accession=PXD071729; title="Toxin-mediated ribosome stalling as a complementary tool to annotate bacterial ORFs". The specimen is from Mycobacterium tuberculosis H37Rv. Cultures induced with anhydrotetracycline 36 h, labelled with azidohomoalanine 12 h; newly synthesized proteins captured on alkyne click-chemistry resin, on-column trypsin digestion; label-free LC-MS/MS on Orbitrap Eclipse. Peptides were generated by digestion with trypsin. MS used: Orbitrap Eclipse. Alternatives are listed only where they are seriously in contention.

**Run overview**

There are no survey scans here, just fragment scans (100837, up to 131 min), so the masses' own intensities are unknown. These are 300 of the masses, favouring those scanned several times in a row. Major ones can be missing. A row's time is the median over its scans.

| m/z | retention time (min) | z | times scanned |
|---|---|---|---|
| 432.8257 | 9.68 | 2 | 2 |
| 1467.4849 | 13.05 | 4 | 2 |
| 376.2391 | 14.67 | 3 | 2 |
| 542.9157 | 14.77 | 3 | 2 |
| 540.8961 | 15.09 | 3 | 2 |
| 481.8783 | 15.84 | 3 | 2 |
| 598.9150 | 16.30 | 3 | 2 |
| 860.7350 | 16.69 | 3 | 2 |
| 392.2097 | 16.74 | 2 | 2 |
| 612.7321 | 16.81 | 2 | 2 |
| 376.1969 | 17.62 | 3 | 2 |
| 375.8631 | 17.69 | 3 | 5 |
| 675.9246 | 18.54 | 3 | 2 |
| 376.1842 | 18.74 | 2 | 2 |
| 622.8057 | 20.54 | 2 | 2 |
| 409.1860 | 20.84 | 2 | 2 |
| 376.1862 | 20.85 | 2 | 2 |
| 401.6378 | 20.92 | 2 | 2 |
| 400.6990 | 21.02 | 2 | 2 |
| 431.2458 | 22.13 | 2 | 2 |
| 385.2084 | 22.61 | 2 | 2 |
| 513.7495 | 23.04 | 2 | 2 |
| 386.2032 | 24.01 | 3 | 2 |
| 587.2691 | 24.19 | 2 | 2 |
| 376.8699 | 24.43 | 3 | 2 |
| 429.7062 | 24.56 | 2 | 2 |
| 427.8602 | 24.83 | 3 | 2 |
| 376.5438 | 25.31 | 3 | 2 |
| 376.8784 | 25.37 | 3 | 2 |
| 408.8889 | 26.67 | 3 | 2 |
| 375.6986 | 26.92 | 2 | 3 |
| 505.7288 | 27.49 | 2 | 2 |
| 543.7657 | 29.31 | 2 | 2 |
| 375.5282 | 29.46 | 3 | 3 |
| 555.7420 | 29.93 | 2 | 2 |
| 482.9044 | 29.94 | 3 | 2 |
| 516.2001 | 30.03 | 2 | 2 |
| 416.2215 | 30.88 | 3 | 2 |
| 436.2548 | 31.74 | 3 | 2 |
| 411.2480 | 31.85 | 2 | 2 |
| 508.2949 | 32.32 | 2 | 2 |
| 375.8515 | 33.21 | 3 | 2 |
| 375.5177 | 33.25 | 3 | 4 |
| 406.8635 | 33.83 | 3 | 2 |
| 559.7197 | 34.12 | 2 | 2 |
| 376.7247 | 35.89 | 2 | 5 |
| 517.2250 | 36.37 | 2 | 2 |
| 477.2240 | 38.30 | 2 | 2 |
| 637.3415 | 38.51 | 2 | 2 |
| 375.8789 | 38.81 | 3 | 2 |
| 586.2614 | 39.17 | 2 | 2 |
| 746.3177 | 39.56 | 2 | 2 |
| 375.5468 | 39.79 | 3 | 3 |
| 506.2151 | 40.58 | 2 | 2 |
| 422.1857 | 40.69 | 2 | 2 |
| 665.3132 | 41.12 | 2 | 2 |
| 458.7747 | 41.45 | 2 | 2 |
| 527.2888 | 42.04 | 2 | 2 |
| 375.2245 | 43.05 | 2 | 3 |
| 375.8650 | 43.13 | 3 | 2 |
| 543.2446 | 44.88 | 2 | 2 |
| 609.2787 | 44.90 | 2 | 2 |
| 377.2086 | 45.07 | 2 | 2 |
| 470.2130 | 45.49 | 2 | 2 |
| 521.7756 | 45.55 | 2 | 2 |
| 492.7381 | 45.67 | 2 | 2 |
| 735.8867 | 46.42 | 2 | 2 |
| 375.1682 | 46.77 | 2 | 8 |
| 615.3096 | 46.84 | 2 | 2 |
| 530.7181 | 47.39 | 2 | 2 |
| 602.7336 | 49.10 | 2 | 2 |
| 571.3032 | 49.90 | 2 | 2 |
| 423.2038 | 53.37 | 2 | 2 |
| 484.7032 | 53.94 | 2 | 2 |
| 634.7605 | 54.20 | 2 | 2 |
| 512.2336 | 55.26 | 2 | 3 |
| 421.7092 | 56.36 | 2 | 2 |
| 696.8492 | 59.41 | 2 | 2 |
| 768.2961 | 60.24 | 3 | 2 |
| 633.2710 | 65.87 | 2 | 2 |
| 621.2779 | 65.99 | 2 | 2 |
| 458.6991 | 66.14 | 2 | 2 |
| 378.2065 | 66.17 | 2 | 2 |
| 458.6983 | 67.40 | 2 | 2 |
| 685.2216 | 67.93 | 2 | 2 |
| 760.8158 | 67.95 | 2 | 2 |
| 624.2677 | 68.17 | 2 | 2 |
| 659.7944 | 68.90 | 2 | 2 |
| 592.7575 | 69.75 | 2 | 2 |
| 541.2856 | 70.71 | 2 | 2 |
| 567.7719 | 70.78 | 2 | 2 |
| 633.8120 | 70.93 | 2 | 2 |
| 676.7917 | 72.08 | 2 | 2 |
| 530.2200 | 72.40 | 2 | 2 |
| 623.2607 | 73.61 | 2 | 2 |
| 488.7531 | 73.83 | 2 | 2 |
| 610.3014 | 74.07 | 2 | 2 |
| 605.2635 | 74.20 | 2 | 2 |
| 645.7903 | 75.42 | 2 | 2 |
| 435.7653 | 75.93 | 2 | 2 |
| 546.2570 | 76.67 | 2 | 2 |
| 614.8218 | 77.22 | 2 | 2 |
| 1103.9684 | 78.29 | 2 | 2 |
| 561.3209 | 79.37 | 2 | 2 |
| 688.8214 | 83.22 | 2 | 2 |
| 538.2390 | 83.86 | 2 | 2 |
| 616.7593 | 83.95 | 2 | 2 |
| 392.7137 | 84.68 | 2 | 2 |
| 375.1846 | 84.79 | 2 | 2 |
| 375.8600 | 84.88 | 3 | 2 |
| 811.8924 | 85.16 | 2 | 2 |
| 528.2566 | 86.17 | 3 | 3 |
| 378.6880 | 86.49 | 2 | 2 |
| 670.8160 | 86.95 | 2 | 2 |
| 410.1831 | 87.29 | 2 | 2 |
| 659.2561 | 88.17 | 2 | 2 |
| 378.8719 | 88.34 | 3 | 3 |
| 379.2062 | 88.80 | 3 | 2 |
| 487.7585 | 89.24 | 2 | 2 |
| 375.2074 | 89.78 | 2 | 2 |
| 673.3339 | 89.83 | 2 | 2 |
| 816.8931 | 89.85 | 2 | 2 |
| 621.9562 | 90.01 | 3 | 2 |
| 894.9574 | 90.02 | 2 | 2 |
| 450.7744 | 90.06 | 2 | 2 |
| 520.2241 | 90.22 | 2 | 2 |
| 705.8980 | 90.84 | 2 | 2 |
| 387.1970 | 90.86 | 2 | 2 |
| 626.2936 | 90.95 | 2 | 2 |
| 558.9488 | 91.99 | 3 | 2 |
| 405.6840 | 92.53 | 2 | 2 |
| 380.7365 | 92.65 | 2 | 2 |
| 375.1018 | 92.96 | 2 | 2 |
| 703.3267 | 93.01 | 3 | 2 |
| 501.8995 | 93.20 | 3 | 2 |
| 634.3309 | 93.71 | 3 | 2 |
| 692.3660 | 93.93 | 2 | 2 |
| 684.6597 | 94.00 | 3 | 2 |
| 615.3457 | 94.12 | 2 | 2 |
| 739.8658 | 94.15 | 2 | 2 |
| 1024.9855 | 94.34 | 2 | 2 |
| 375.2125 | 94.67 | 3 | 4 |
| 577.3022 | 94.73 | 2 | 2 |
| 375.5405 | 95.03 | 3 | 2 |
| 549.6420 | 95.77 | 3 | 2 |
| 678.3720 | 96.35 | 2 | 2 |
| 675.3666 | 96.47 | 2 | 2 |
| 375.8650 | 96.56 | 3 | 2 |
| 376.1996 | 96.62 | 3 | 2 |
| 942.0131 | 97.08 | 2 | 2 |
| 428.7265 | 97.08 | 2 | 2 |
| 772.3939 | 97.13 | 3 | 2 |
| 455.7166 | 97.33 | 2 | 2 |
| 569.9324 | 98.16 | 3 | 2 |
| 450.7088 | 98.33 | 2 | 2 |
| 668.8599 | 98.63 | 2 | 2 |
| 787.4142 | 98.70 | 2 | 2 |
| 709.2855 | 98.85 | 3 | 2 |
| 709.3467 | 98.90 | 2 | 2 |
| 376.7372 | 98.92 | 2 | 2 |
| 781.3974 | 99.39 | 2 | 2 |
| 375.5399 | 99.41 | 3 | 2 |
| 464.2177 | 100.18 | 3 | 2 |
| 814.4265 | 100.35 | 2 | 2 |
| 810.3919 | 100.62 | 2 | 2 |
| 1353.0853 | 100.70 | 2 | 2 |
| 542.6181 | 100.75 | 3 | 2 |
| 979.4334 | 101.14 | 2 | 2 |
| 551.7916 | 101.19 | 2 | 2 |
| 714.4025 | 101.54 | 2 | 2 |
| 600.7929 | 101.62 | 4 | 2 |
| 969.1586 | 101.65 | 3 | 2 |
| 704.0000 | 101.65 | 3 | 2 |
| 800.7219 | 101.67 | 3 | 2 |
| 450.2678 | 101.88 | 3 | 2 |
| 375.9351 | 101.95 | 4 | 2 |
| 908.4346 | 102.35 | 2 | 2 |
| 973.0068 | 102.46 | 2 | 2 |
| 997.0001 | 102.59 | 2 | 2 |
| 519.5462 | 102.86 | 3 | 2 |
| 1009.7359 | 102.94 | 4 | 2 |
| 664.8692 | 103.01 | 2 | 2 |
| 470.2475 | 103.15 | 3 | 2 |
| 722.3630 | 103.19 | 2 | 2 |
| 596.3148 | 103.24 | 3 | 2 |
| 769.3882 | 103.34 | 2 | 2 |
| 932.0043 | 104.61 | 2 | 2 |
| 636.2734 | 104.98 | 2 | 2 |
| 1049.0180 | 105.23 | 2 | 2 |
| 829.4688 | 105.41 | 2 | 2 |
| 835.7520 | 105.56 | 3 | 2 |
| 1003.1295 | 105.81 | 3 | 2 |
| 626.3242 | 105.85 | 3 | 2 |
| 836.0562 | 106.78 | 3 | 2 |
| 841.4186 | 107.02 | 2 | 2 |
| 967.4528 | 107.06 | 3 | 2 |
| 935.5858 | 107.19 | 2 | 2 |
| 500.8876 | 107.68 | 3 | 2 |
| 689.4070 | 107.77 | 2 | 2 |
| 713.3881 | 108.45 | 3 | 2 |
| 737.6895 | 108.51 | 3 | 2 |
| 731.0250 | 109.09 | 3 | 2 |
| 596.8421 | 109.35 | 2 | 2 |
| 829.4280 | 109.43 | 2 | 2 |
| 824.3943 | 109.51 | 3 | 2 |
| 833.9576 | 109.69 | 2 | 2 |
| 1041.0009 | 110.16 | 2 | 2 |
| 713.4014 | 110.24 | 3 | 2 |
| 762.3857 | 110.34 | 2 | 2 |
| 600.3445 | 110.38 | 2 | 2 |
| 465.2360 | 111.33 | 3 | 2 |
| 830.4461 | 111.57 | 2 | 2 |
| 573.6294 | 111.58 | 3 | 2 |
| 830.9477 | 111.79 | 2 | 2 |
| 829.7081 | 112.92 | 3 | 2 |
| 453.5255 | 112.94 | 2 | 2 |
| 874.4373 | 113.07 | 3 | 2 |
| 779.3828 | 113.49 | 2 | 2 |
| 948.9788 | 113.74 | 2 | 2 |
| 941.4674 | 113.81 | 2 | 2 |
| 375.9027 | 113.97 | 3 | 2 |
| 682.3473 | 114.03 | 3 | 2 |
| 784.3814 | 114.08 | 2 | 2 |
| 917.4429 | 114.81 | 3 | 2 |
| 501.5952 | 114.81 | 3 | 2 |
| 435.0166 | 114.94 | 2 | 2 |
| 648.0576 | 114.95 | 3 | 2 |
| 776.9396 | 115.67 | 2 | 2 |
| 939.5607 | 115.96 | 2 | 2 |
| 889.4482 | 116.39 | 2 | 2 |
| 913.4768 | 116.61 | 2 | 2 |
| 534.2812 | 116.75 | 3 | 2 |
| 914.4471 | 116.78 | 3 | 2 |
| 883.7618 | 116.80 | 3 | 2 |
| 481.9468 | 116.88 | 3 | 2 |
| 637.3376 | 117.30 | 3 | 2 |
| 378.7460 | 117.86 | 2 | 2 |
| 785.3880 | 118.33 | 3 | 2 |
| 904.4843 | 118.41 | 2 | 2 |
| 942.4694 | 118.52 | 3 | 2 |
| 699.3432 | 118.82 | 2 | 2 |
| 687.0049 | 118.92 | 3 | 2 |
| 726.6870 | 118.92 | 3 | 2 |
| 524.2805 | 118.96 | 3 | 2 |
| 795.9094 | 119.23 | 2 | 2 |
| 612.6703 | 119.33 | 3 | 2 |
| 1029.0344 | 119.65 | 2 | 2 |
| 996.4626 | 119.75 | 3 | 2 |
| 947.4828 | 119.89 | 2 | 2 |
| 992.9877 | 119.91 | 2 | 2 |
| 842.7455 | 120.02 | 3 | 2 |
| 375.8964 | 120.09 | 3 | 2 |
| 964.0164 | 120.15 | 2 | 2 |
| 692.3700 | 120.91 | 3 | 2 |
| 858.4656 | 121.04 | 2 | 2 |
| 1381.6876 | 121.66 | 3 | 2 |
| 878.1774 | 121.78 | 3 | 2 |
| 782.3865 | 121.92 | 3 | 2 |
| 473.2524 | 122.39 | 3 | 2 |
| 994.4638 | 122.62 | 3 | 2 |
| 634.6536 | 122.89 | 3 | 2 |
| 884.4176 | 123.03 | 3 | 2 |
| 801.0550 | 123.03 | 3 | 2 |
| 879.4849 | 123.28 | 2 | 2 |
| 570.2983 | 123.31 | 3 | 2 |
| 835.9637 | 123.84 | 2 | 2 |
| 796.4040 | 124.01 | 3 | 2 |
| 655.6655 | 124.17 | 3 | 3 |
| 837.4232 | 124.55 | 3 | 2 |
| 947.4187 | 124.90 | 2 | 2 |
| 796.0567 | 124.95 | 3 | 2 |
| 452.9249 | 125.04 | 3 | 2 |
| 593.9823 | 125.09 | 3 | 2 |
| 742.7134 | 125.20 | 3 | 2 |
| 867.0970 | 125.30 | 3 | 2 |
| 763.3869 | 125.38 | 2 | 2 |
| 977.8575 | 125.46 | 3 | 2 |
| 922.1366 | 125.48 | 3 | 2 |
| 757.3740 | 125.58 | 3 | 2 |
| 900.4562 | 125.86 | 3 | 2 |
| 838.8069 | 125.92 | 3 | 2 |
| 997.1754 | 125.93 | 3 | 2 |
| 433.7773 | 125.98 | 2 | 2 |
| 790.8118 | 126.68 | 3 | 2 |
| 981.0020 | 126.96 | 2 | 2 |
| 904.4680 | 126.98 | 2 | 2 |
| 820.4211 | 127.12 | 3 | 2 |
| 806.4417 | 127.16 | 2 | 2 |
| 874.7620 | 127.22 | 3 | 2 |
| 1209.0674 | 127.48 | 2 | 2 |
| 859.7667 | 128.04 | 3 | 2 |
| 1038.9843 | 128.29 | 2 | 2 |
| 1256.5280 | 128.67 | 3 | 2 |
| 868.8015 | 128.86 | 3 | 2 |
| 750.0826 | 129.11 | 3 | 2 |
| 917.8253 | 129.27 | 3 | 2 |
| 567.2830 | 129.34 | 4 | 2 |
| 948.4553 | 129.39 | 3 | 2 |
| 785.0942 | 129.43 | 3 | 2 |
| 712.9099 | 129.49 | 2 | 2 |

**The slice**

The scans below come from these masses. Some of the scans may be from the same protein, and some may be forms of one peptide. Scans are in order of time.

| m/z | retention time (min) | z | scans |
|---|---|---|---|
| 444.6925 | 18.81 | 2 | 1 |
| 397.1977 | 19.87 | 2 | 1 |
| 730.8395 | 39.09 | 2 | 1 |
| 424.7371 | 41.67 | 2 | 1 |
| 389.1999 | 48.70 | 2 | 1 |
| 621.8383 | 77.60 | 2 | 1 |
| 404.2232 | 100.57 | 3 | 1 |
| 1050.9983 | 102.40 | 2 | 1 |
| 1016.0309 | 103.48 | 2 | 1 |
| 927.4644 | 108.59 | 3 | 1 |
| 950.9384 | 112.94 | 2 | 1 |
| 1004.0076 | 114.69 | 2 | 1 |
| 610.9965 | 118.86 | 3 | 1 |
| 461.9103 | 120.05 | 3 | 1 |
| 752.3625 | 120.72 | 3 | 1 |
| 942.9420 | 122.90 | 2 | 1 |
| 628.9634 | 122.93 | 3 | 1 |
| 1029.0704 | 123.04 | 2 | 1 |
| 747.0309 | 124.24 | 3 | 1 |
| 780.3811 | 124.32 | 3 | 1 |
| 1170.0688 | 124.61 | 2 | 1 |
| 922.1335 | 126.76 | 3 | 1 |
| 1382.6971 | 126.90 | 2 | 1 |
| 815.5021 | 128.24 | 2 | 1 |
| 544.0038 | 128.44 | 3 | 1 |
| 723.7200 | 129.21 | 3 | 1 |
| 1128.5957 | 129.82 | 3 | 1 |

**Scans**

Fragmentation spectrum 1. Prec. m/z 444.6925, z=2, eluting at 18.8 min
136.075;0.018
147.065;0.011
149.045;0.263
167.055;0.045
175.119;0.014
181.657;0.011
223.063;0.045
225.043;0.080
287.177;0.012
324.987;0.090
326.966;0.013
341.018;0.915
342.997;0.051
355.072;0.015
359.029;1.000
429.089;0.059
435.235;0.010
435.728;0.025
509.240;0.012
Assignment: ESYGM[+15.9949]ASK
How sure: tentative, 60%
Other candidates: none of these [tentative, 40%]
Protein: GMP reductase (guaB1, P9WKI3), if the peptide is right
Peak labels:
m/z 509.24: y5
m/z 287.18: y3-H2O
m/z 136.08: imm. Y

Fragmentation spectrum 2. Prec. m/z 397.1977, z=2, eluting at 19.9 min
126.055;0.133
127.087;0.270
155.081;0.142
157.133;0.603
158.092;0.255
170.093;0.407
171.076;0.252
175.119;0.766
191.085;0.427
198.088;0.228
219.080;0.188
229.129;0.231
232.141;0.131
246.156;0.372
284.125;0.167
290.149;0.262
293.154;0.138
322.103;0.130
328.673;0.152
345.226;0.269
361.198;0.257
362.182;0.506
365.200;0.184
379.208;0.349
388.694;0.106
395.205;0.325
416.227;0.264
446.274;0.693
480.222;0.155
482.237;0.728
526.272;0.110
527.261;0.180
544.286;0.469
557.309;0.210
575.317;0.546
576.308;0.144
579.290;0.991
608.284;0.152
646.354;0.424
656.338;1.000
Assignment: M[+15.9949]AETVAR
How sure: firm, 99%
Other candidates: -
Protein: GMP reductase (guaB1, P9WKI3)
Peak labels:
m/z 175.12: y1
m/z 246.16: y2
m/z 345.23: y3
m/z 446.27: y4
m/z 575.32: y5
m/z 646.35: y6
m/z 219.08: b2
m/z 158.09: y1-NH3
m/z 229.13: y2-NH3
m/z 557.31: y5-H2O
m/z 155.08: b2-CH4SO
m/z 284.13: b3-CH4SO
m/z 191.09: a2
m/z 365.20: precursor-CH4SO^2

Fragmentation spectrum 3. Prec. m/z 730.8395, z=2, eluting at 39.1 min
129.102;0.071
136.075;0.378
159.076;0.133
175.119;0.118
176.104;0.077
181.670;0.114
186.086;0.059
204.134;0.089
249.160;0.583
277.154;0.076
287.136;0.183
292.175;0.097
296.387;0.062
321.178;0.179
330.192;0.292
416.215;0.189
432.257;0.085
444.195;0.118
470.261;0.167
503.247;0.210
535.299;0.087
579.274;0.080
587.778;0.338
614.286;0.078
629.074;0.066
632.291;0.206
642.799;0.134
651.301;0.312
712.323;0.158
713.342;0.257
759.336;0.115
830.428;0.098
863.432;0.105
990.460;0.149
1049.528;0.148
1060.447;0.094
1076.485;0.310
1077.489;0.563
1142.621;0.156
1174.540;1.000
Assignment: TGQPSC[+57.0215]VVESPDGK
How sure: firm, 99%
Other candidates: -
Protein: Seven-bladed beta-propeller protein Rv1057 (Rv1057, O53405)
Peak labels:
m/z 204.13: y2
m/z 416.22: y4
m/z 503.25: y5
m/z 632.29: y6
m/z 830.43: y8
m/z 990.46: y9
m/z 1077.49: y10
m/z 1174.54: y11
m/z 587.78: y11^2
m/z 159.08: b2
m/z 287.14: b3
m/z 129.10: y1-H2O
m/z 614.29: y6-H2O
m/z 713.34: y7-H2O
m/z 642.80: y12-H2O^2
m/z 186.09: internal-GQ
m/z 444.20: internal-PSC[+57.0215]V

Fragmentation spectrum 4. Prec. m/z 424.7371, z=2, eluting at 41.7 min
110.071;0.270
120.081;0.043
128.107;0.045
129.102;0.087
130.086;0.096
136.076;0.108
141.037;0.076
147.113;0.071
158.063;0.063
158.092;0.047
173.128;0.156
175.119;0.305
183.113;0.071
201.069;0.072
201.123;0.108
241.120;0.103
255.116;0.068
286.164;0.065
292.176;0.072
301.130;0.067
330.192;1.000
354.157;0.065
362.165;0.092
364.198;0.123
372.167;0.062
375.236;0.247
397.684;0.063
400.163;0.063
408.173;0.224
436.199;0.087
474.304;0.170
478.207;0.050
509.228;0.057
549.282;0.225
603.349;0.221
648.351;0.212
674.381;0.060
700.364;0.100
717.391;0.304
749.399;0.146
Assignment: VTVLC[+57.0215]TR
How sure: firm, 98%
Other candidates: -
Protein: Seven-bladed beta-propeller protein Rv1057 (Rv1057, O53405)
Peak labels:
m/z 175.12: y1
m/z 436.20: y3
m/z 549.28: y4
m/z 648.35: y5
m/z 749.40: y6
m/z 201.12: b2
m/z 158.09: y1-NH3
m/z 183.11: b2-H2O
m/z 173.13: a2
Likely also present: MNEVSIR [z=2] - y3 375.24, y4 474.30, y5 603.35, y6 717.39

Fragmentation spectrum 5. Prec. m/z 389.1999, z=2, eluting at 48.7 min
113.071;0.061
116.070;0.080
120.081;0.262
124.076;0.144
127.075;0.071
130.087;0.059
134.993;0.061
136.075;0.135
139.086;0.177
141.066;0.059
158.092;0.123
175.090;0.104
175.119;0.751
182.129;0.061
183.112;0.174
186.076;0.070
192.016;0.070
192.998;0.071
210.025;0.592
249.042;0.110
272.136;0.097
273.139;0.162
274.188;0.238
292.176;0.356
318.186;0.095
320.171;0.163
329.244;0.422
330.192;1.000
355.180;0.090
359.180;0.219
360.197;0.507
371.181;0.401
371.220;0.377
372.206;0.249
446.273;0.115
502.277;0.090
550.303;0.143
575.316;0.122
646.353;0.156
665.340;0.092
Assignment: MADSVVR
How sure: speculative, 35%
Other candidates: MAETVAR [speculative, 25%]; MAATEVR [speculative, 15%]; none of these [speculative, 25%]
Another sequence also explains some of the peaks.
Peak labels (best match):
m/z 175.12: y1
m/z 274.19: y2
m/z 575.32: y5
m/z 646.35: y6
m/z 158.09: y1-NH3
m/z 175.09: a2

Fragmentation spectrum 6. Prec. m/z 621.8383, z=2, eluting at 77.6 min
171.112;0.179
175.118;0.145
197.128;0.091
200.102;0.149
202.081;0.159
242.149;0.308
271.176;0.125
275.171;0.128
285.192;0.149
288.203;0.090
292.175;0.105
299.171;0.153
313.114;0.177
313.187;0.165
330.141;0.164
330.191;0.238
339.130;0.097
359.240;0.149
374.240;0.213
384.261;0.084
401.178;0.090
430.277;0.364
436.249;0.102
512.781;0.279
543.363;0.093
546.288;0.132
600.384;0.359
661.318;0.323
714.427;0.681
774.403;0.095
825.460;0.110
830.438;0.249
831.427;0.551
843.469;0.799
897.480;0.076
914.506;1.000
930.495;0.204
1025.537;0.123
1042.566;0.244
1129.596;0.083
Assignment: IGAAVGIN[+0.9840]GDVGAK
How sure: firm, 99%
Other candidates: -
Protein: GMP reductase (guaB1, P9WKI3)
Peak labels:
m/z 275.17: y3
m/z 374.24: y4
m/z 546.29: y6
m/z 661.32: y7
m/z 774.40: y8
m/z 831.43: y9
m/z 930.50: y10
m/z 1129.60: y13
m/z 171.11: b2
m/z 242.15: b3
m/z 313.19: b4
m/z 1025.54: b12
m/z 285.19: a4
m/z 200.10: internal-GAA
m/z 299.17: internal-GAAV

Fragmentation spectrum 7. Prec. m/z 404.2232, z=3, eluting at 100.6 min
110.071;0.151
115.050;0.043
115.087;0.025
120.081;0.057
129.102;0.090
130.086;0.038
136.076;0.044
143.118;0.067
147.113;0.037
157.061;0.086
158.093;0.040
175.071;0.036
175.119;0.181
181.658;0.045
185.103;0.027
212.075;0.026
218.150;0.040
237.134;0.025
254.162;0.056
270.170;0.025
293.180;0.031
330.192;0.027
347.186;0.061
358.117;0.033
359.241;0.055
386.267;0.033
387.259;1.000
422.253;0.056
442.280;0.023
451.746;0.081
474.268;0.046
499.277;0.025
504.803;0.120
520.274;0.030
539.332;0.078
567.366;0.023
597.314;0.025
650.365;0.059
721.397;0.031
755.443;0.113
Assignment: SDPRPALDAIR
How sure: firm, 99%
Other candidates: -
Protein: Acyl-AMP synthetase (fadD31, I6Y7V6)
Peak labels:
m/z 175.12: y1
m/z 359.24: y3
m/z 474.27: y4
m/z 755.44: y7
m/z 504.80: y9^2
m/z 158.09: y1-NH3
m/z 175.07: a2

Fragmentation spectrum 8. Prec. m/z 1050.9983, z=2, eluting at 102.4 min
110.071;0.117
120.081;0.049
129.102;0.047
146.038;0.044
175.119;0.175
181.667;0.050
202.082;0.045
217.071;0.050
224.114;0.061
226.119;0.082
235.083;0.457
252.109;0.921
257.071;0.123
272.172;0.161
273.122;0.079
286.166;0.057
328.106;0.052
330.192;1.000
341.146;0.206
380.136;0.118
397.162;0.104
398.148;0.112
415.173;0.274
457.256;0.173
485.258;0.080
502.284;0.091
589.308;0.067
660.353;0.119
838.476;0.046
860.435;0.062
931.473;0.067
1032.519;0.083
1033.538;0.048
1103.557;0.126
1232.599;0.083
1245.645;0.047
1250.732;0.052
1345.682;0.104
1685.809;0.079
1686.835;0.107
Assignment: NHYPQDIEATAAEASPMVR isolated at M+1
How sure: firm, 99%
Other candidates: -
Protein: Acyl-AMP synthetase (fadD31, I6Y7V6)
Peak labels:
m/z 175.12: y1
m/z 502.28: y4
m/z 589.31: y5
m/z 660.35: y6
m/z 860.44: y8
m/z 931.47: y9
m/z 1032.52: y10
m/z 1103.56: y11
m/z 1232.60: y12
m/z 1345.68: y13
m/z 1685.81: y16
m/z 252.11: b2
m/z 415.17: b3
m/z 485.26: y4-NH3
m/z 235.08: b2-NH3
m/z 397.16: b3-H2O
m/z 398.15: b3-NH3
m/z 224.11: a2
m/z 226.12: internal-PQ
m/z 341.15: internal-PQD
m/z 110.07: imm. H

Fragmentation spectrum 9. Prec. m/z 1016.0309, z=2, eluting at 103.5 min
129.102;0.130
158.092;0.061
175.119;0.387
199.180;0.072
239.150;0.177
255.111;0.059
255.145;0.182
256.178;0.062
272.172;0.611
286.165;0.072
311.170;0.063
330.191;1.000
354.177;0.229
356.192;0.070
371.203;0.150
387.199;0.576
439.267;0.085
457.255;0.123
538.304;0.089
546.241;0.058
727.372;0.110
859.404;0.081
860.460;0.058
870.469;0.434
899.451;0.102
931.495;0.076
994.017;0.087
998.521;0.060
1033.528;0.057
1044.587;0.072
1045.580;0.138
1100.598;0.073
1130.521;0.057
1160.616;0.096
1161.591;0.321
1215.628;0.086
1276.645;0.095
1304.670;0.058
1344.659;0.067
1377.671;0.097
Assignment: VRDIAVTDYVTAPAGTEPR
How sure: firm, 99%
Other candidates: -
Protein: GMP reductase (guaB1, P9WKI3)
Peak labels:
m/z 175.12: y1
m/z 272.17: y2
m/z 727.37: y7
m/z 899.45: y9
m/z 998.52: y10
m/z 1161.59: y11
m/z 1377.67: y13
m/z 256.18: b2
m/z 371.20: b3
m/z 870.47: b8
m/z 1033.53: b9
m/z 1304.67: b12
m/z 158.09: y1-NH3
m/z 255.15: y2-NH3
m/z 239.15: b2-NH3
m/z 354.18: b3-NH3
m/z 538.30: b5-NH3
m/z 1215.63: b11-H2O

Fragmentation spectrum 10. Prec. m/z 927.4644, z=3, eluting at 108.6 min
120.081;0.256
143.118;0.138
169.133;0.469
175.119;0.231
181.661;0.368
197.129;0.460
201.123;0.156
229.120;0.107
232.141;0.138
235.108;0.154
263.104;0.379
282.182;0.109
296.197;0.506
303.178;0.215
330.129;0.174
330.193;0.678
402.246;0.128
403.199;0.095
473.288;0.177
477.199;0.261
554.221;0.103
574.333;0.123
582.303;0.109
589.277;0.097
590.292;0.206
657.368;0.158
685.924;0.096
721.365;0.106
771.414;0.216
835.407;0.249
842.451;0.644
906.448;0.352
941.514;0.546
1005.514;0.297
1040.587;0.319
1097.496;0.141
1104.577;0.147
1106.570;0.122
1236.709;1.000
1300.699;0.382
Assignment: FDVDLSTADGSGTTIPVVVANM[+15.9949]TAVAGR
How sure: firm, 99%
Other candidates: -
Protein: GMP reductase (guaB1, P9WKI3)
Peak labels:
m/z 175.12: y1
m/z 232.14: y2
m/z 303.18: y3
m/z 402.25: y4
m/z 473.29: y5
m/z 574.33: y6
m/z 721.37: y7
m/z 835.41: y8
m/z 906.45: y9
m/z 1005.51: y10
m/z 1104.58: y11
m/z 1300.70: y13
m/z 263.10: b2
m/z 477.20: b4
m/z 657.37: y7-CH4SO
m/z 771.41: y8-CH4SO
m/z 842.45: y9-CH4SO
m/z 941.51: y10-CH4SO
m/z 1040.59: y11-CH4SO
m/z 1236.71: y13-CH4SO
m/z 235.11: a2
m/z 296.20: internal-PVV
m/z 330.13: internal-DVD
m/z 120.08: imm. F

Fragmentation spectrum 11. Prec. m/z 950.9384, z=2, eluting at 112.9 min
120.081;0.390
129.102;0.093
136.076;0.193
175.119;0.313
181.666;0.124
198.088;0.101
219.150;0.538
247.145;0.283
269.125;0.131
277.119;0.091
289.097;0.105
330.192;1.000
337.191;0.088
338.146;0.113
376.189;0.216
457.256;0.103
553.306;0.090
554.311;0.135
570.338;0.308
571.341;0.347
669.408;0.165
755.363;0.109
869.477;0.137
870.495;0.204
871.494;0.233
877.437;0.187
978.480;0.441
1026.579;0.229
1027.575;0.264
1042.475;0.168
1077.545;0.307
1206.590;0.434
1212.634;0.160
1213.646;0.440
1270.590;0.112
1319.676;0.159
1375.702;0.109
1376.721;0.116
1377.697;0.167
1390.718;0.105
Assignment: SAAGC[+57.0215]ALEVTWTQFGM[+15.9949]R
How sure: good, 90%
Other candidates: -
Protein: Acyl-AMP synthetase (fadD31, I6Y7V6)
Peak labels:
m/z 175.12: y1
m/z 755.36: y6
m/z 1042.48: y8
m/z 1270.59: y10
m/z 877.44: y7-CH4SO
m/z 978.48: y8-CH4SO
m/z 1077.55: y9-CH4SO
m/z 1206.59: y10-CH4SO
m/z 1319.68: y11-CH4SO
m/z 1390.72: y12-CH4SO
m/z 269.13: b4-H2O
m/z 120.08: imm. F

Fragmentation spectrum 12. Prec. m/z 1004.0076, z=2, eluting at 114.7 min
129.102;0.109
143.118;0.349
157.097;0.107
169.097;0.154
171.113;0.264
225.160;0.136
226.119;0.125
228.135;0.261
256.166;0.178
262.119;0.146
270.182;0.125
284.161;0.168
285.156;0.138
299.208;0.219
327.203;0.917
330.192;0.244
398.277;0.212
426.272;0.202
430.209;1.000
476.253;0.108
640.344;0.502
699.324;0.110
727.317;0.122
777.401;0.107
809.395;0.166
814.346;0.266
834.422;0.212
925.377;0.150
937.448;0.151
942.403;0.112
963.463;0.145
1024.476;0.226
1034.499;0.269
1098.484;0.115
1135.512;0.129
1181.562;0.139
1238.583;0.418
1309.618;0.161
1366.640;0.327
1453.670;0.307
Assignment: AVVGVQSGAGFAEGHPLPAGW
How sure: firm, 99%
Other candidates: -
Protein: GMP reductase (guaB1, P9WKI3)
Peak labels:
m/z 262.12: y2
m/z 430.21: y4
m/z 640.34: y6
m/z 777.40: y7
m/z 834.42: y8
m/z 963.46: y9
m/z 1034.50: y10
m/z 1181.56: y11
m/z 1238.58: y12
m/z 1309.62: y13
m/z 1366.64: y14
m/z 1453.67: y15
m/z 171.11: b2
m/z 270.18: b3
m/z 327.20: b4
m/z 426.27: b5
m/z 143.12: a2
m/z 299.21: a4
m/z 398.28: a5
m/z 129.10: internal-VG-CO
m/z 157.10: internal-VG
m/z 169.10: internal-PA
m/z 226.12: internal-PAG
m/z 228.14: internal-VQ
m/z 256.17: internal-VVG
m/z 285.16: internal-GVQ

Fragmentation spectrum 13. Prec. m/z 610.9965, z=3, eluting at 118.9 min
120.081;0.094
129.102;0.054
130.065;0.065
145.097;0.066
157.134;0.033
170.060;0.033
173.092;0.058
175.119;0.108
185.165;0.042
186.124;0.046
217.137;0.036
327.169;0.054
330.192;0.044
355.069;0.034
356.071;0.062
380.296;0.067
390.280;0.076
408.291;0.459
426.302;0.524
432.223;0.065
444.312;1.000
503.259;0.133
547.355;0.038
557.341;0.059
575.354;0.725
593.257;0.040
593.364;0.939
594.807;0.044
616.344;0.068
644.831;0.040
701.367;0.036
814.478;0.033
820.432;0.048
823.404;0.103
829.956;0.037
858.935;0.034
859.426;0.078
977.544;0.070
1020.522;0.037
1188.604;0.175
Assignment: TATAIGKPAAEGFLAAADR
How sure: good, 90%
Other candidates: -
Protein: Haloacid dehalogenase-like hydrolase domain-containing protein 2 (Rv1225c, O33221)
Peak labels:
m/z 175.12: y1
m/z 432.22: y4
m/z 503.26: y5
m/z 616.34: y6
m/z 820.43: y8
m/z 1020.52: y10
m/z 1188.60: y12
m/z 594.81: y12^2
m/z 829.96: y17^2
m/z 173.09: b2
m/z 327.17: b4-H2O
m/z 145.10: a2
m/z 120.08: imm. F

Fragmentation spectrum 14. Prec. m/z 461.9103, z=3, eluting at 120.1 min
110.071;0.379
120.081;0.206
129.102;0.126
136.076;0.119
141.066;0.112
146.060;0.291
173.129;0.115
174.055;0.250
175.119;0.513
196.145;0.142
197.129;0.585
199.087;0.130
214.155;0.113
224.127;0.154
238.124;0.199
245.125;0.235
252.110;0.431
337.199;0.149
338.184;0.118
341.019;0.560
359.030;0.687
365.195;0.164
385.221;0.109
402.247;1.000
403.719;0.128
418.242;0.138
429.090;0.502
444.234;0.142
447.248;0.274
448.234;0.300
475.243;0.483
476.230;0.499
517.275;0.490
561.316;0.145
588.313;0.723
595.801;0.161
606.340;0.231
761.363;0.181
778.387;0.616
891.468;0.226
Assignment: QLGGHIW[+3.9949]ADGGIR
How sure: good, 90%
Other candidates: -
Protein: GMP reductase (guaB1, P9WKI3)
Peak labels:
m/z 175.12: y1
m/z 402.25: y4
m/z 517.28: y5
m/z 588.31: y6
m/z 778.39: y7
m/z 891.47: y8
m/z 606.34: b6
m/z 385.22: y4-NH3
m/z 761.36: y7-NH3
m/z 338.18: b4-H2O
m/z 475.24: b5-H2O
m/z 476.23: b5-NH3
m/z 238.12: b5-H2O^2
m/z 214.16: a2
m/z 252.11: internal-GGH
m/z 365.20: internal-LGGH
m/z 110.07: imm. H

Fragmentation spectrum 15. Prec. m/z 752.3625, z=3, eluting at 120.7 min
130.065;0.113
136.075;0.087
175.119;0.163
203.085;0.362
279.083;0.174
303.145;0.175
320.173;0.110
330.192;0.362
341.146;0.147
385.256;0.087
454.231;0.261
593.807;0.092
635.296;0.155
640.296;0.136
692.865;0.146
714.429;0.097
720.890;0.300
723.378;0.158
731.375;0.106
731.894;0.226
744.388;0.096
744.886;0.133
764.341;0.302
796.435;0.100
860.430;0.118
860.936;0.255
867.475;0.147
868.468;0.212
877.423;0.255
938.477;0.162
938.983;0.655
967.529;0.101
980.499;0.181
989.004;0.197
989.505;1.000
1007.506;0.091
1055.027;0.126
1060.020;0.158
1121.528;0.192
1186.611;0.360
Assignment: MM[+15.9949]TGVGRPQFSAVLEC[+57.0215]ASAAR
How sure: tentative, 55%
Other candidates: M[+15.9949]MTGVGRPQFSAVLEC[+57.0215]ASAAR [speculative, 35%]
The fragments leave the site open.
Protein: GMP reductase (guaB1, P9WKI3)
Peak labels (best match):
m/z 175.12: y1
m/z 635.30: y6
m/z 764.34: y7
m/z 877.42: y8
m/z 860.43: y16^2
m/z 938.48: y18^2
m/z 989.00: y19^2
m/z 279.08: b2
m/z 1121.53: b10
m/z 640.30: b12^2
m/z 980.50: y19-NH3^2

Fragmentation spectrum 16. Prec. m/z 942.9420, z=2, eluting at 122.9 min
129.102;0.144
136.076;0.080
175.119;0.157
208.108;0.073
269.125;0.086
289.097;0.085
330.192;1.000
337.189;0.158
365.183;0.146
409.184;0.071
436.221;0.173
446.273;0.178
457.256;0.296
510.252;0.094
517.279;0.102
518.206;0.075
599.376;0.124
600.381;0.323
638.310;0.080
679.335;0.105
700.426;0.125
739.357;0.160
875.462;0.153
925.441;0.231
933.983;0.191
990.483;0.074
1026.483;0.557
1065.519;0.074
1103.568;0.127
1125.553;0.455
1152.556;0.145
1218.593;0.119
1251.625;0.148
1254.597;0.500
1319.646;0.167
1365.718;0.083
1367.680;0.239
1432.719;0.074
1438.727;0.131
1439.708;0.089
Against scan 11, this peptide measures about 15.99 Da lighter. Recurring here: scan 11's y1. Moved by the same mass: scan 11's y6 to 739.36, y8 to 1026.48, y10 to 1254.60.
Assignment: SAAGC[+57.0215]ALEVTWTQFGMR
How sure: firm, 99%
Other candidates: -
Protein: Acyl-AMP synthetase (fadD31, I6Y7V6)
Peak labels:
m/z 175.12: y1
m/z 510.25: y4
m/z 638.31: y5
m/z 739.36: y6
m/z 925.44: y7
m/z 1026.48: y8
m/z 1125.55: y9
m/z 1254.60: y10
m/z 1367.68: y11
m/z 1438.73: y12
m/z 518.21: b6
m/z 269.13: b4-H2O
m/z 289.10: internal-AGC[+57.0215]

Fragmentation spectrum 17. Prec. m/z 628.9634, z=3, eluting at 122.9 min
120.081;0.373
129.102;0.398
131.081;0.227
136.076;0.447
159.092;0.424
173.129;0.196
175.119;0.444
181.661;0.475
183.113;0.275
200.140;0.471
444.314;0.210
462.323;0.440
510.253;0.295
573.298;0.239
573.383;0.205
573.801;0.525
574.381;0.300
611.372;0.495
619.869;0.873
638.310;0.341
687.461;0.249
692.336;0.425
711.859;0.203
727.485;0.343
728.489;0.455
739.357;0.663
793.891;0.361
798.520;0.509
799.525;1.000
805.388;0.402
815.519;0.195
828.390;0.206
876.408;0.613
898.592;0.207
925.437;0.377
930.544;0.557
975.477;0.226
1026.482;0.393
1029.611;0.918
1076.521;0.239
The same neutral mass as scan 16, in a different charge state and at about the same time. Shared peaks include scan 16's y1, y4, y5, y6, y7 and y8.
Assignment: SAAGC[+57.0215]ALEVTWTQFGMR
How sure: good, 90%
Other candidates: -
Protein: Acyl-AMP synthetase (fadD31, I6Y7V6)
Peak labels:
m/z 175.12: y1
m/z 510.25: y4
m/z 638.31: y5
m/z 739.36: y6
m/z 925.44: y7
m/z 1026.48: y8
m/z 828.39: y14^2
m/z 131.08: a2
m/z 120.08: imm. F
m/z 159.09: imm. W

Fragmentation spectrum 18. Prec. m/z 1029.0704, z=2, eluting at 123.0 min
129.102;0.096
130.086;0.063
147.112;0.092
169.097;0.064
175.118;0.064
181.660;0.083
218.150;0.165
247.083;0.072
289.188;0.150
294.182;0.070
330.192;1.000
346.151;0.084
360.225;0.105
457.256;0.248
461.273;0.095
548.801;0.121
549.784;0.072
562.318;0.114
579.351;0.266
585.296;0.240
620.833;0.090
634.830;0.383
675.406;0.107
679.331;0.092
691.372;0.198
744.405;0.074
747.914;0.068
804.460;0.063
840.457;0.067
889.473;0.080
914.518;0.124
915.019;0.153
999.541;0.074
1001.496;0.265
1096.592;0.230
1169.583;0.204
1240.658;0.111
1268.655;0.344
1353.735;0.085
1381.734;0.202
Assignment: LDTALRDSEPAVILTTAAAK isolated at M+1
How sure: firm, 99%
Other candidates: -
Protein: Acyl-AMP synthetase (fadD31, I6Y7V6)
Peak labels:
m/z 147.11: y1
m/z 218.15: y2
m/z 289.19: y3
m/z 360.23: y4
m/z 461.27: y5
m/z 562.32: y6
m/z 675.41: y7
m/z 914.52: y18^2
m/z 1001.50: b9
m/z 1169.58: b11
m/z 585.30: b11^2
m/z 1268.66: b12
m/z 634.83: b12^2
m/z 1381.73: b13
m/z 691.37: b13^2
m/z 747.91: b14^2
m/z 129.10: y1-H2O
m/z 130.09: y1-NH3
m/z 840.46: b16-NH3^2
m/z 1240.66: a12
m/z 1353.74: a13
m/z 169.10: internal-PA
m/z 915.02: y18^2 13C

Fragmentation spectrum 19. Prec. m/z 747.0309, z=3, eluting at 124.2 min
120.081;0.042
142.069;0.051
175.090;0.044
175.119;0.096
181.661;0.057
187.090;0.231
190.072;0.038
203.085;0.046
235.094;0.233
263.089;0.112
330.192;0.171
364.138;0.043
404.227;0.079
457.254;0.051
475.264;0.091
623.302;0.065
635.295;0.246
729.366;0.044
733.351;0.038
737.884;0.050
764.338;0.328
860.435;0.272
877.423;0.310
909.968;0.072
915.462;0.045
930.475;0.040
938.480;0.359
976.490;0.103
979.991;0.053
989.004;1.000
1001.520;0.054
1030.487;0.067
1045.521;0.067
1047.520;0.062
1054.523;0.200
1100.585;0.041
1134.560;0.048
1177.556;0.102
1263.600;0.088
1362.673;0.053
Assignment: MMTGVGRPQFSAVLEC[+57.0215]ASAAR
How sure: firm, 99%
Other candidates: -
Protein: GMP reductase (guaB1, P9WKI3)
Peak labels:
m/z 175.12: y1
m/z 404.23: y4
m/z 475.26: y5
m/z 635.30: y6
m/z 764.34: y7
m/z 877.42: y8
m/z 976.49: y9
m/z 1047.52: y10
m/z 1134.56: y11
m/z 860.44: y16^2
m/z 909.97: y17^2
m/z 938.48: y18^2
m/z 989.00: y19^2
m/z 1054.52: y20^2
m/z 263.09: b2
m/z 364.14: b3
m/z 733.35: b7
m/z 1263.60: b12
m/z 1362.67: b13
m/z 457.25: y5-H2O
m/z 979.99: y19-H2O^2
m/z 1045.52: y20-H2O^2
m/z 623.30: b12-H2O^2
m/z 235.09: a2
m/z 120.08: imm. F

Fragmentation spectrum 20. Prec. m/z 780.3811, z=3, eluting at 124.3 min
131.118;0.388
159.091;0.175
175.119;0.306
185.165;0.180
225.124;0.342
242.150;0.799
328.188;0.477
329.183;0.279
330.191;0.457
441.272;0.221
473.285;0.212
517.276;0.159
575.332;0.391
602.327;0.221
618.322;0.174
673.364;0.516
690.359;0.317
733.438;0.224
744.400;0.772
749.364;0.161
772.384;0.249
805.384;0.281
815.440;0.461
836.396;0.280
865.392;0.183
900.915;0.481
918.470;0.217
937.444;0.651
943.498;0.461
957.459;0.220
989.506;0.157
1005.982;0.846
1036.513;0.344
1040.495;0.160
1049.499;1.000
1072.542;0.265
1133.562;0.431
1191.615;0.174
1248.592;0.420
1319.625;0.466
Assignment: LQSPLAEGSHADGSAIDDTWLR
How sure: firm, 99%
Other candidates: -
Protein: Acyl-AMP synthetase (fadD31, I6Y7V6)
Peak labels:
m/z 175.12: y1
m/z 575.33: y4
m/z 690.36: y5
m/z 805.38: y6
m/z 918.47: y7
m/z 989.51: y8
m/z 1133.56: y10
m/z 1248.59: y11
m/z 1319.63: y12
m/z 865.39: y16^2
m/z 900.92: y17^2
m/z 957.46: y18^2
m/z 1005.98: y19^2
m/z 1049.50: y20^2
m/z 242.15: b2
m/z 329.18: b3
m/z 1040.50: y20-H2O^2
m/z 225.12: b2-NH3
m/z 159.09: imm. W
Likely also present: GIIHAAGITNDQLVTSMTGDAVR [z=3] - y5 517.28, y6 618.32, b8 733.44, y7 749.36, y8 836.40, y9 937.44, y10 1036.51, b12 1191.62

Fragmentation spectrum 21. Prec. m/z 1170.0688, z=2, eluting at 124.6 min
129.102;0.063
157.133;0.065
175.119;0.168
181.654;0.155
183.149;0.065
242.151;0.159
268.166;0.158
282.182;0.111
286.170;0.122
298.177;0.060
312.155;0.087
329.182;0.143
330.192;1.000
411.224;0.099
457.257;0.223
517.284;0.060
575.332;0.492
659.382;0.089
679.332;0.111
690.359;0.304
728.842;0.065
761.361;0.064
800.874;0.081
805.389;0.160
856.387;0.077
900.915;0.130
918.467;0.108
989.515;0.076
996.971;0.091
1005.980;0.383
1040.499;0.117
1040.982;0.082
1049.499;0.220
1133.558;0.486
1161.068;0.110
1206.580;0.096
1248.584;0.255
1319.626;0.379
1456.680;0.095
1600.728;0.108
The same neutral mass as scan 20, in a different charge state and at about the same time. Recurring here: scan 20's y7, y8, y10, y11, y12, y17^2, y19^2 and y20^2.
Assignment: LQSPLAEGSHADGSAIDDTWLR
How sure: firm, 99%
Other candidates: -
Protein: Acyl-AMP synthetase (fadD31, I6Y7V6)
Peak labels:
m/z 175.12: y1
m/z 575.33: y4
m/z 690.36: y5
m/z 805.39: y6
m/z 918.47: y7
m/z 989.52: y8
m/z 1133.56: y10
m/z 1248.58: y11
m/z 1319.63: y12
m/z 1456.68: y13
m/z 728.84: y13^2
m/z 1600.73: y15
m/z 800.87: y15^2
m/z 900.92: y17^2
m/z 1005.98: y19^2
m/z 1049.50: y20^2
m/z 242.15: b2
m/z 329.18: b3
m/z 1206.58: b12
m/z 457.26: y3-NH3
m/z 856.39: y16-H2O^2
m/z 996.97: y19-H2O^2
m/z 1040.50: y20-H2O^2
m/z 1040.98: y20-NH3^2
m/z 312.16: b3-NH3
m/z 1161.07: precursor-H2O^2
m/z 282.18: internal-PLA
m/z 298.18: internal-SPL
m/z 411.22: internal-PLAE

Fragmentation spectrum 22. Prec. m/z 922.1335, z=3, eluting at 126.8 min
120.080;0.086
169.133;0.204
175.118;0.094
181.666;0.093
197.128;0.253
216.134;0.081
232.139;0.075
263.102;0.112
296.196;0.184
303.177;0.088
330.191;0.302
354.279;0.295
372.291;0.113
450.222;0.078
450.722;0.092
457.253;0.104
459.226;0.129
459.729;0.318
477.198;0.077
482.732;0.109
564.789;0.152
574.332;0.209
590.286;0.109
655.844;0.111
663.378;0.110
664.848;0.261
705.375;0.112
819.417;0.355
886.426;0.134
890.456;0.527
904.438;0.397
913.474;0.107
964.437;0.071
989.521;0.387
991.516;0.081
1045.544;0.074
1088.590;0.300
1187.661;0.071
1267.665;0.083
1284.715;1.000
Relative to scan 10, this peptide measures about 15.99 Da lighter. Recurring here: scan 10's b2, b4, y1, y2, y3 and y6. Shifted by that mass: that scan's y7 to 705.38, y8 to 819.42, y9 to 890.46, y10 to 989.52, y11 to 1088.59.
Assignment: FDVDLSTADGSGTTIPVVVANMTAVAGR
How sure: firm, 99%
Other candidates: -
Protein: GMP reductase (guaB1, P9WKI3)
Peak labels:
m/z 175.12: y1
m/z 232.14: y2
m/z 303.18: y3
m/z 574.33: y6
m/z 705.38: y7
m/z 819.42: y8
m/z 890.46: y9
m/z 989.52: y10
m/z 1088.59: y11
m/z 1187.66: y12
m/z 1284.72: y13
m/z 263.10: b2
m/z 477.20: b4
m/z 590.29: b5
m/z 964.44: b9
m/z 1267.67: y13-NH3
m/z 169.13: internal-PV-CO
m/z 197.13: internal-PV
m/z 296.20: internal-PVV
m/z 120.08: imm. F

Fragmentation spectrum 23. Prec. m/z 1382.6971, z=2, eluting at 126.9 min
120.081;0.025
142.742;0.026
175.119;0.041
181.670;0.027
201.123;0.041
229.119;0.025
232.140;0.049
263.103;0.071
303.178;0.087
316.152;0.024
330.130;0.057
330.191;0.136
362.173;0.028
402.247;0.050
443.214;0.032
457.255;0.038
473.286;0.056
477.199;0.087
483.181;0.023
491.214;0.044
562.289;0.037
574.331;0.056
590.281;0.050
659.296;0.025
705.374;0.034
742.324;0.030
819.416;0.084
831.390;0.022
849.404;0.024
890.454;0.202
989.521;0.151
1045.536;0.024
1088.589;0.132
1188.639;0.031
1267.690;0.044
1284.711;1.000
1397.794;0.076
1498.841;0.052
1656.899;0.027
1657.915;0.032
The same neutral mass as scan 22, at another charge and at about the same time. Shared peaks include that scan's y3, y6, y7, y8, y9, y10, y11 and y13.
Assignment: FDVDLSTADGSGTTIPVVVANMTAVAGR
How sure: firm, 99%
Other candidates: -
Protein: GMP reductase (guaB1, P9WKI3)
Peak labels:
m/z 175.12: y1
m/z 232.14: y2
m/z 303.18: y3
m/z 402.25: y4
m/z 473.29: y5
m/z 574.33: y6
m/z 705.37: y7
m/z 819.42: y8
m/z 890.45: y9
m/z 989.52: y10
m/z 1088.59: y11
m/z 1284.71: y13
m/z 1397.79: y14
m/z 1498.84: y15
m/z 1656.90: y17
m/z 263.10: b2
m/z 362.17: b3
m/z 477.20: b4
m/z 590.28: b5
m/z 849.40: b8
m/z 1267.69: y13-NH3
m/z 659.30: b6-H2O
m/z 831.39: b8-H2O
m/z 562.29: a5
m/z 201.12: internal-LS
m/z 229.12: internal-DL
m/z 316.15: internal-DLS
m/z 330.13: internal-DVD
m/z 443.21: internal-DVDL
m/z 120.08: imm. F
m/z 1657.92: y17 13C

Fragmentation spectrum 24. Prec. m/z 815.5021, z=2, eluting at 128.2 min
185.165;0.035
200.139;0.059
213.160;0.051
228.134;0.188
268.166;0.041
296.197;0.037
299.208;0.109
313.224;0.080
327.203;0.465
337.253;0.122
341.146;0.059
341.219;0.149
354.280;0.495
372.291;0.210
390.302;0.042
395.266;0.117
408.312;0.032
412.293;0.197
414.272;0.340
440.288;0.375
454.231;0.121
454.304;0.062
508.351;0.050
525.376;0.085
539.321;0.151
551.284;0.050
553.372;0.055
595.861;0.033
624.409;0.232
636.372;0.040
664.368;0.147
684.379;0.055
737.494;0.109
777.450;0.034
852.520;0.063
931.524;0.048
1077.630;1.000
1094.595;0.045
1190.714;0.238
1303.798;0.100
Assignment: GGIVILPQDLPIPAVK
How sure: firm, 99%
Other candidates: -
Protein: GMP reductase (guaB1, P9WKI3)
Peak labels:
m/z 414.27: y4
m/z 624.41: y6
m/z 737.49: y7
m/z 852.52: y8
m/z 1077.63: y10
m/z 539.32: y10^2
m/z 1190.71: y11
m/z 595.86: y11^2
m/z 1303.80: y12
m/z 228.13: b3
m/z 327.20: b4
m/z 440.29: b5
m/z 553.37: b6
m/z 299.21: y3-H2O
m/z 200.14: a3
m/z 412.29: a5
m/z 525.38: a6
m/z 185.17: internal-IV-CO
m/z 213.16: internal-IV
m/z 268.17: internal-PAV
m/z 341.15: internal-PQD
m/z 454.23: internal-LPQD
m/z 551.28: internal-PQDLP
m/z 664.37: internal-PQDLPI

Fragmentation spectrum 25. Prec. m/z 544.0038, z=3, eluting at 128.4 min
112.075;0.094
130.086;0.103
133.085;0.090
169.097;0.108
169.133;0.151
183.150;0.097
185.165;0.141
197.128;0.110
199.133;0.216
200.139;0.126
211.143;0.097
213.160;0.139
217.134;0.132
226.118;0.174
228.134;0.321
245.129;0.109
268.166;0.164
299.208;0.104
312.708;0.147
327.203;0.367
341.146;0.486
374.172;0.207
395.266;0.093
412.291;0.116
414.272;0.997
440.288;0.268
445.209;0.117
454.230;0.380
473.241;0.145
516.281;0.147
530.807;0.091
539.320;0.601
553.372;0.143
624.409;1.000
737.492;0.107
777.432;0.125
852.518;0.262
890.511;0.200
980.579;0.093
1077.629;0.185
Same neutral mass as scan 24, in a different charge state and at about the same time. Recurring here: that scan's b5, b6, y4, y6, y7, y8, y10 and y10^2.
Assignment: GGIVILPQDLPIPAVK
How sure: firm, 99%
Other candidates: -
Protein: GMP reductase (guaB1, P9WKI3)
Peak labels:
m/z 414.27: y4
m/z 624.41: y6
m/z 312.71: y6^2
m/z 737.49: y7
m/z 852.52: y8
m/z 980.58: y9
m/z 1077.63: y10
m/z 539.32: y10^2
m/z 228.13: b3
m/z 327.20: b4
m/z 440.29: b5
m/z 553.37: b6
m/z 130.09: y1-NH3
m/z 299.21: y3-H2O
m/z 530.81: y10-NH3^2
m/z 200.14: a3
m/z 412.29: a5
m/z 169.10: internal-PA
m/z 183.15: internal-LP-CO
m/z 185.17: internal-IV-CO
m/z 211.14: internal-LP
m/z 213.16: internal-IV
m/z 226.12: internal-PQ
m/z 268.17: internal-PAV
m/z 341.15: internal-PQD
m/z 454.23: internal-LPQD

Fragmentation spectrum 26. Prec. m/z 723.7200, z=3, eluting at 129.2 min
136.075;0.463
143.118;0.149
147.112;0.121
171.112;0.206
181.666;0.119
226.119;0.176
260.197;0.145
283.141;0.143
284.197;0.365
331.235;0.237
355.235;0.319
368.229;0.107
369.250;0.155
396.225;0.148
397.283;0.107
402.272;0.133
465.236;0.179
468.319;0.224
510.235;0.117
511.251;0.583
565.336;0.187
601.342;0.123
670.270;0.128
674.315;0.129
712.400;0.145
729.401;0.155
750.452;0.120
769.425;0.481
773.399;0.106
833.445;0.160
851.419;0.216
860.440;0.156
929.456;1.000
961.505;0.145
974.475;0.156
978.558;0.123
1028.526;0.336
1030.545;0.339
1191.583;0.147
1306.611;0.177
Assignment: VAILAPQGIDYVC[+57.0215]GFYAAIK
How sure: firm, 99%
Other candidates: -
Protein: Acyl-AMP synthetase (fadD31, I6Y7V6)
Peak labels:
m/z 147.11: y1
m/z 260.20: y2
m/z 331.24: y3
m/z 402.27: y4
m/z 565.34: y5
m/z 712.40: y6
m/z 769.43: y7
m/z 929.46: y8
m/z 465.24: y8^2
m/z 1028.53: y9
m/z 1191.58: y10
m/z 1306.61: y11
m/z 851.42: y15^2
m/z 171.11: b2
m/z 284.20: b3
m/z 397.28: b4
m/z 468.32: b5
m/z 750.45: b8
m/z 978.56: b10
m/z 143.12: a2
m/z 226.12: internal-PQ
m/z 283.14: internal-PQG
m/z 369.25: internal-AILA
m/z 396.23: internal-PQGI
m/z 511.25: internal-PQGID
m/z 674.32: internal-PQGIDY
m/z 136.08: imm. Y

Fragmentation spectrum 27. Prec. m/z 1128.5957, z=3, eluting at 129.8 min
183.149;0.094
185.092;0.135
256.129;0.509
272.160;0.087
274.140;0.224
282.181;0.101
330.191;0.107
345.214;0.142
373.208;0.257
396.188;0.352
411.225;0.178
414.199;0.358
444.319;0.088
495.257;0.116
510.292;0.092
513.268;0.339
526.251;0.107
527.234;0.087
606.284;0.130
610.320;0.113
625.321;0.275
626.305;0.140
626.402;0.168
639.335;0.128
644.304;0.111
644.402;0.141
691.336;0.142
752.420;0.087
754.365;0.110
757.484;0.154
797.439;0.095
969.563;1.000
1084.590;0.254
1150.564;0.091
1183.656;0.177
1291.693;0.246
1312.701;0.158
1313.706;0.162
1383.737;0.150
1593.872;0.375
Assignment: GLPAQGDDVDLSNVVLIIGSEPVSIDAVTTFNK
How sure: tentative, 60%
Other candidates: none of these [tentative, 40%]
Protein: Acyl-AMP synthetase (fadD31, I6Y7V6), if the peptide is right
Peak labels:
m/z 610.32: y5
m/z 1291.69: y12
Likely also present: TTAVMSAPLAEVDPDIAELLAK [z=2] - b3 274.14, b4 373.21, y4 444.32, y6 644.40, y7 757.48, y9 969.56, y10 1084.59, y11 1183.66, y12 1312.70, y13 1383.74, y15 1593.87

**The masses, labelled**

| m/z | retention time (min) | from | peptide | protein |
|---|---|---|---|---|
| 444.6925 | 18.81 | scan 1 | ESYGM[+15.9949]ASK (uncertain) | guaB1, if the peptide is right |
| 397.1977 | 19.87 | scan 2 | M[+15.9949]AETVAR | guaB1 |
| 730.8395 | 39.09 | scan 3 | TGQPSC[+57.0215]VVESPDGK | Rv1057 |
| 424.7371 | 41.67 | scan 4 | VTVLC[+57.0215]TR | Rv1057 |
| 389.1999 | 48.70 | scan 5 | MADSVVR (only a guess) | - |
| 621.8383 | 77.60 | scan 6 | IGAAVGIN[+0.9840]GDVGAK | guaB1 |
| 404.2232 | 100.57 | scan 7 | SDPRPALDAIR | fadD31 |
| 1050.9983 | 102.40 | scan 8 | NHYPQDIEATAAEASPMVR isolated at M+1 | fadD31 |
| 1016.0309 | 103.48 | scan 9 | VRDIAVTDYVTAPAGTEPR | guaB1 |
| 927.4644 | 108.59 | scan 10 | FDVDLSTADGSGTTIPVVVANM[+15.9949]TAVAGR | guaB1 |
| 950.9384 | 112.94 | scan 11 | SAAGC[+57.0215]ALEVTWTQFGM[+15.9949]R | fadD31 |
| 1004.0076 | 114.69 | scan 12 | AVVGVQSGAGFAEGHPLPAGW | guaB1 |
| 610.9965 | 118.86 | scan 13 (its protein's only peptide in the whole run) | TATAIGKPAAEGFLAAADR | Haloacid dehalogenase-like hydrolase domain-containing protein 2 (O33221) (rests on one peptide) |
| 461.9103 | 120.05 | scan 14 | QLGGHIW[+3.9949]ADGGIR | guaB1 |
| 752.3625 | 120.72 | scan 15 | MM[+15.9949]TGVGRPQFSAVLEC[+57.0215]ASAAR (site uncertain) | guaB1 |
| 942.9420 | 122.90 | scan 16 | SAAGC[+57.0215]ALEVTWTQFGMR | fadD31 |
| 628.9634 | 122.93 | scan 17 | SAAGC[+57.0215]ALEVTWTQFGMR | fadD31 |
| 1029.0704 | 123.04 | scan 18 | LDTALRDSEPAVILTTAAAK isolated at M+1 | fadD31 |
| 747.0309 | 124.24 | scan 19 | MMTGVGRPQFSAVLEC[+57.0215]ASAAR | guaB1 |
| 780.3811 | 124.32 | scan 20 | LQSPLAEGSHADGSAIDDTWLR | fadD31 |
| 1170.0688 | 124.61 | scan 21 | LQSPLAEGSHADGSAIDDTWLR | fadD31 |
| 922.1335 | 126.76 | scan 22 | FDVDLSTADGSGTTIPVVVANMTAVAGR | guaB1 |
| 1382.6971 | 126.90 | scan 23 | FDVDLSTADGSGTTIPVVVANMTAVAGR | guaB1 |
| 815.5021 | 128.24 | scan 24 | GGIVILPQDLPIPAVK | guaB1 |
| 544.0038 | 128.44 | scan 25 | GGIVILPQDLPIPAVK | guaB1 |
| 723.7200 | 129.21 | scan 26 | VAILAPQGIDYVC[+57.0215]GFYAAIK | fadD31 |
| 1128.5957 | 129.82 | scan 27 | GLPAQGDDVDLSNVVLIIGSEPVSIDAVTTFNK (uncertain) | fadD31, if the peptide is right |

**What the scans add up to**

- Scans 2, 6, 9, 10, 12, 14, 15, 19, 22, 23, 24 and 25: 8 peptides of GMP reductase (guaB1, P9WKI3). These scans cover residues 32-59, 61-67, 69-84, 150-168, 218-231, 307-340 and 459-479 of its 479 residues. Scan 1 may belong here too.
- Scans 3 and 4: 2 peptides of Seven-bladed beta-propeller protein Rv1057 (Rv1057, O53405). These scans cover residues 314-320 and 330-343 of its 393 residues.
- Scans 7, 8, 11, 16, 17, 18, 20, 21 and 26: 6 peptides of Acyl-AMP synthetase (fadD31, I6Y7V6). These scans cover residues 61-77, 95-114, 134-153, 462-483, 511-529 and 563-573 of its 620 residues. Scan 27 may belong here too.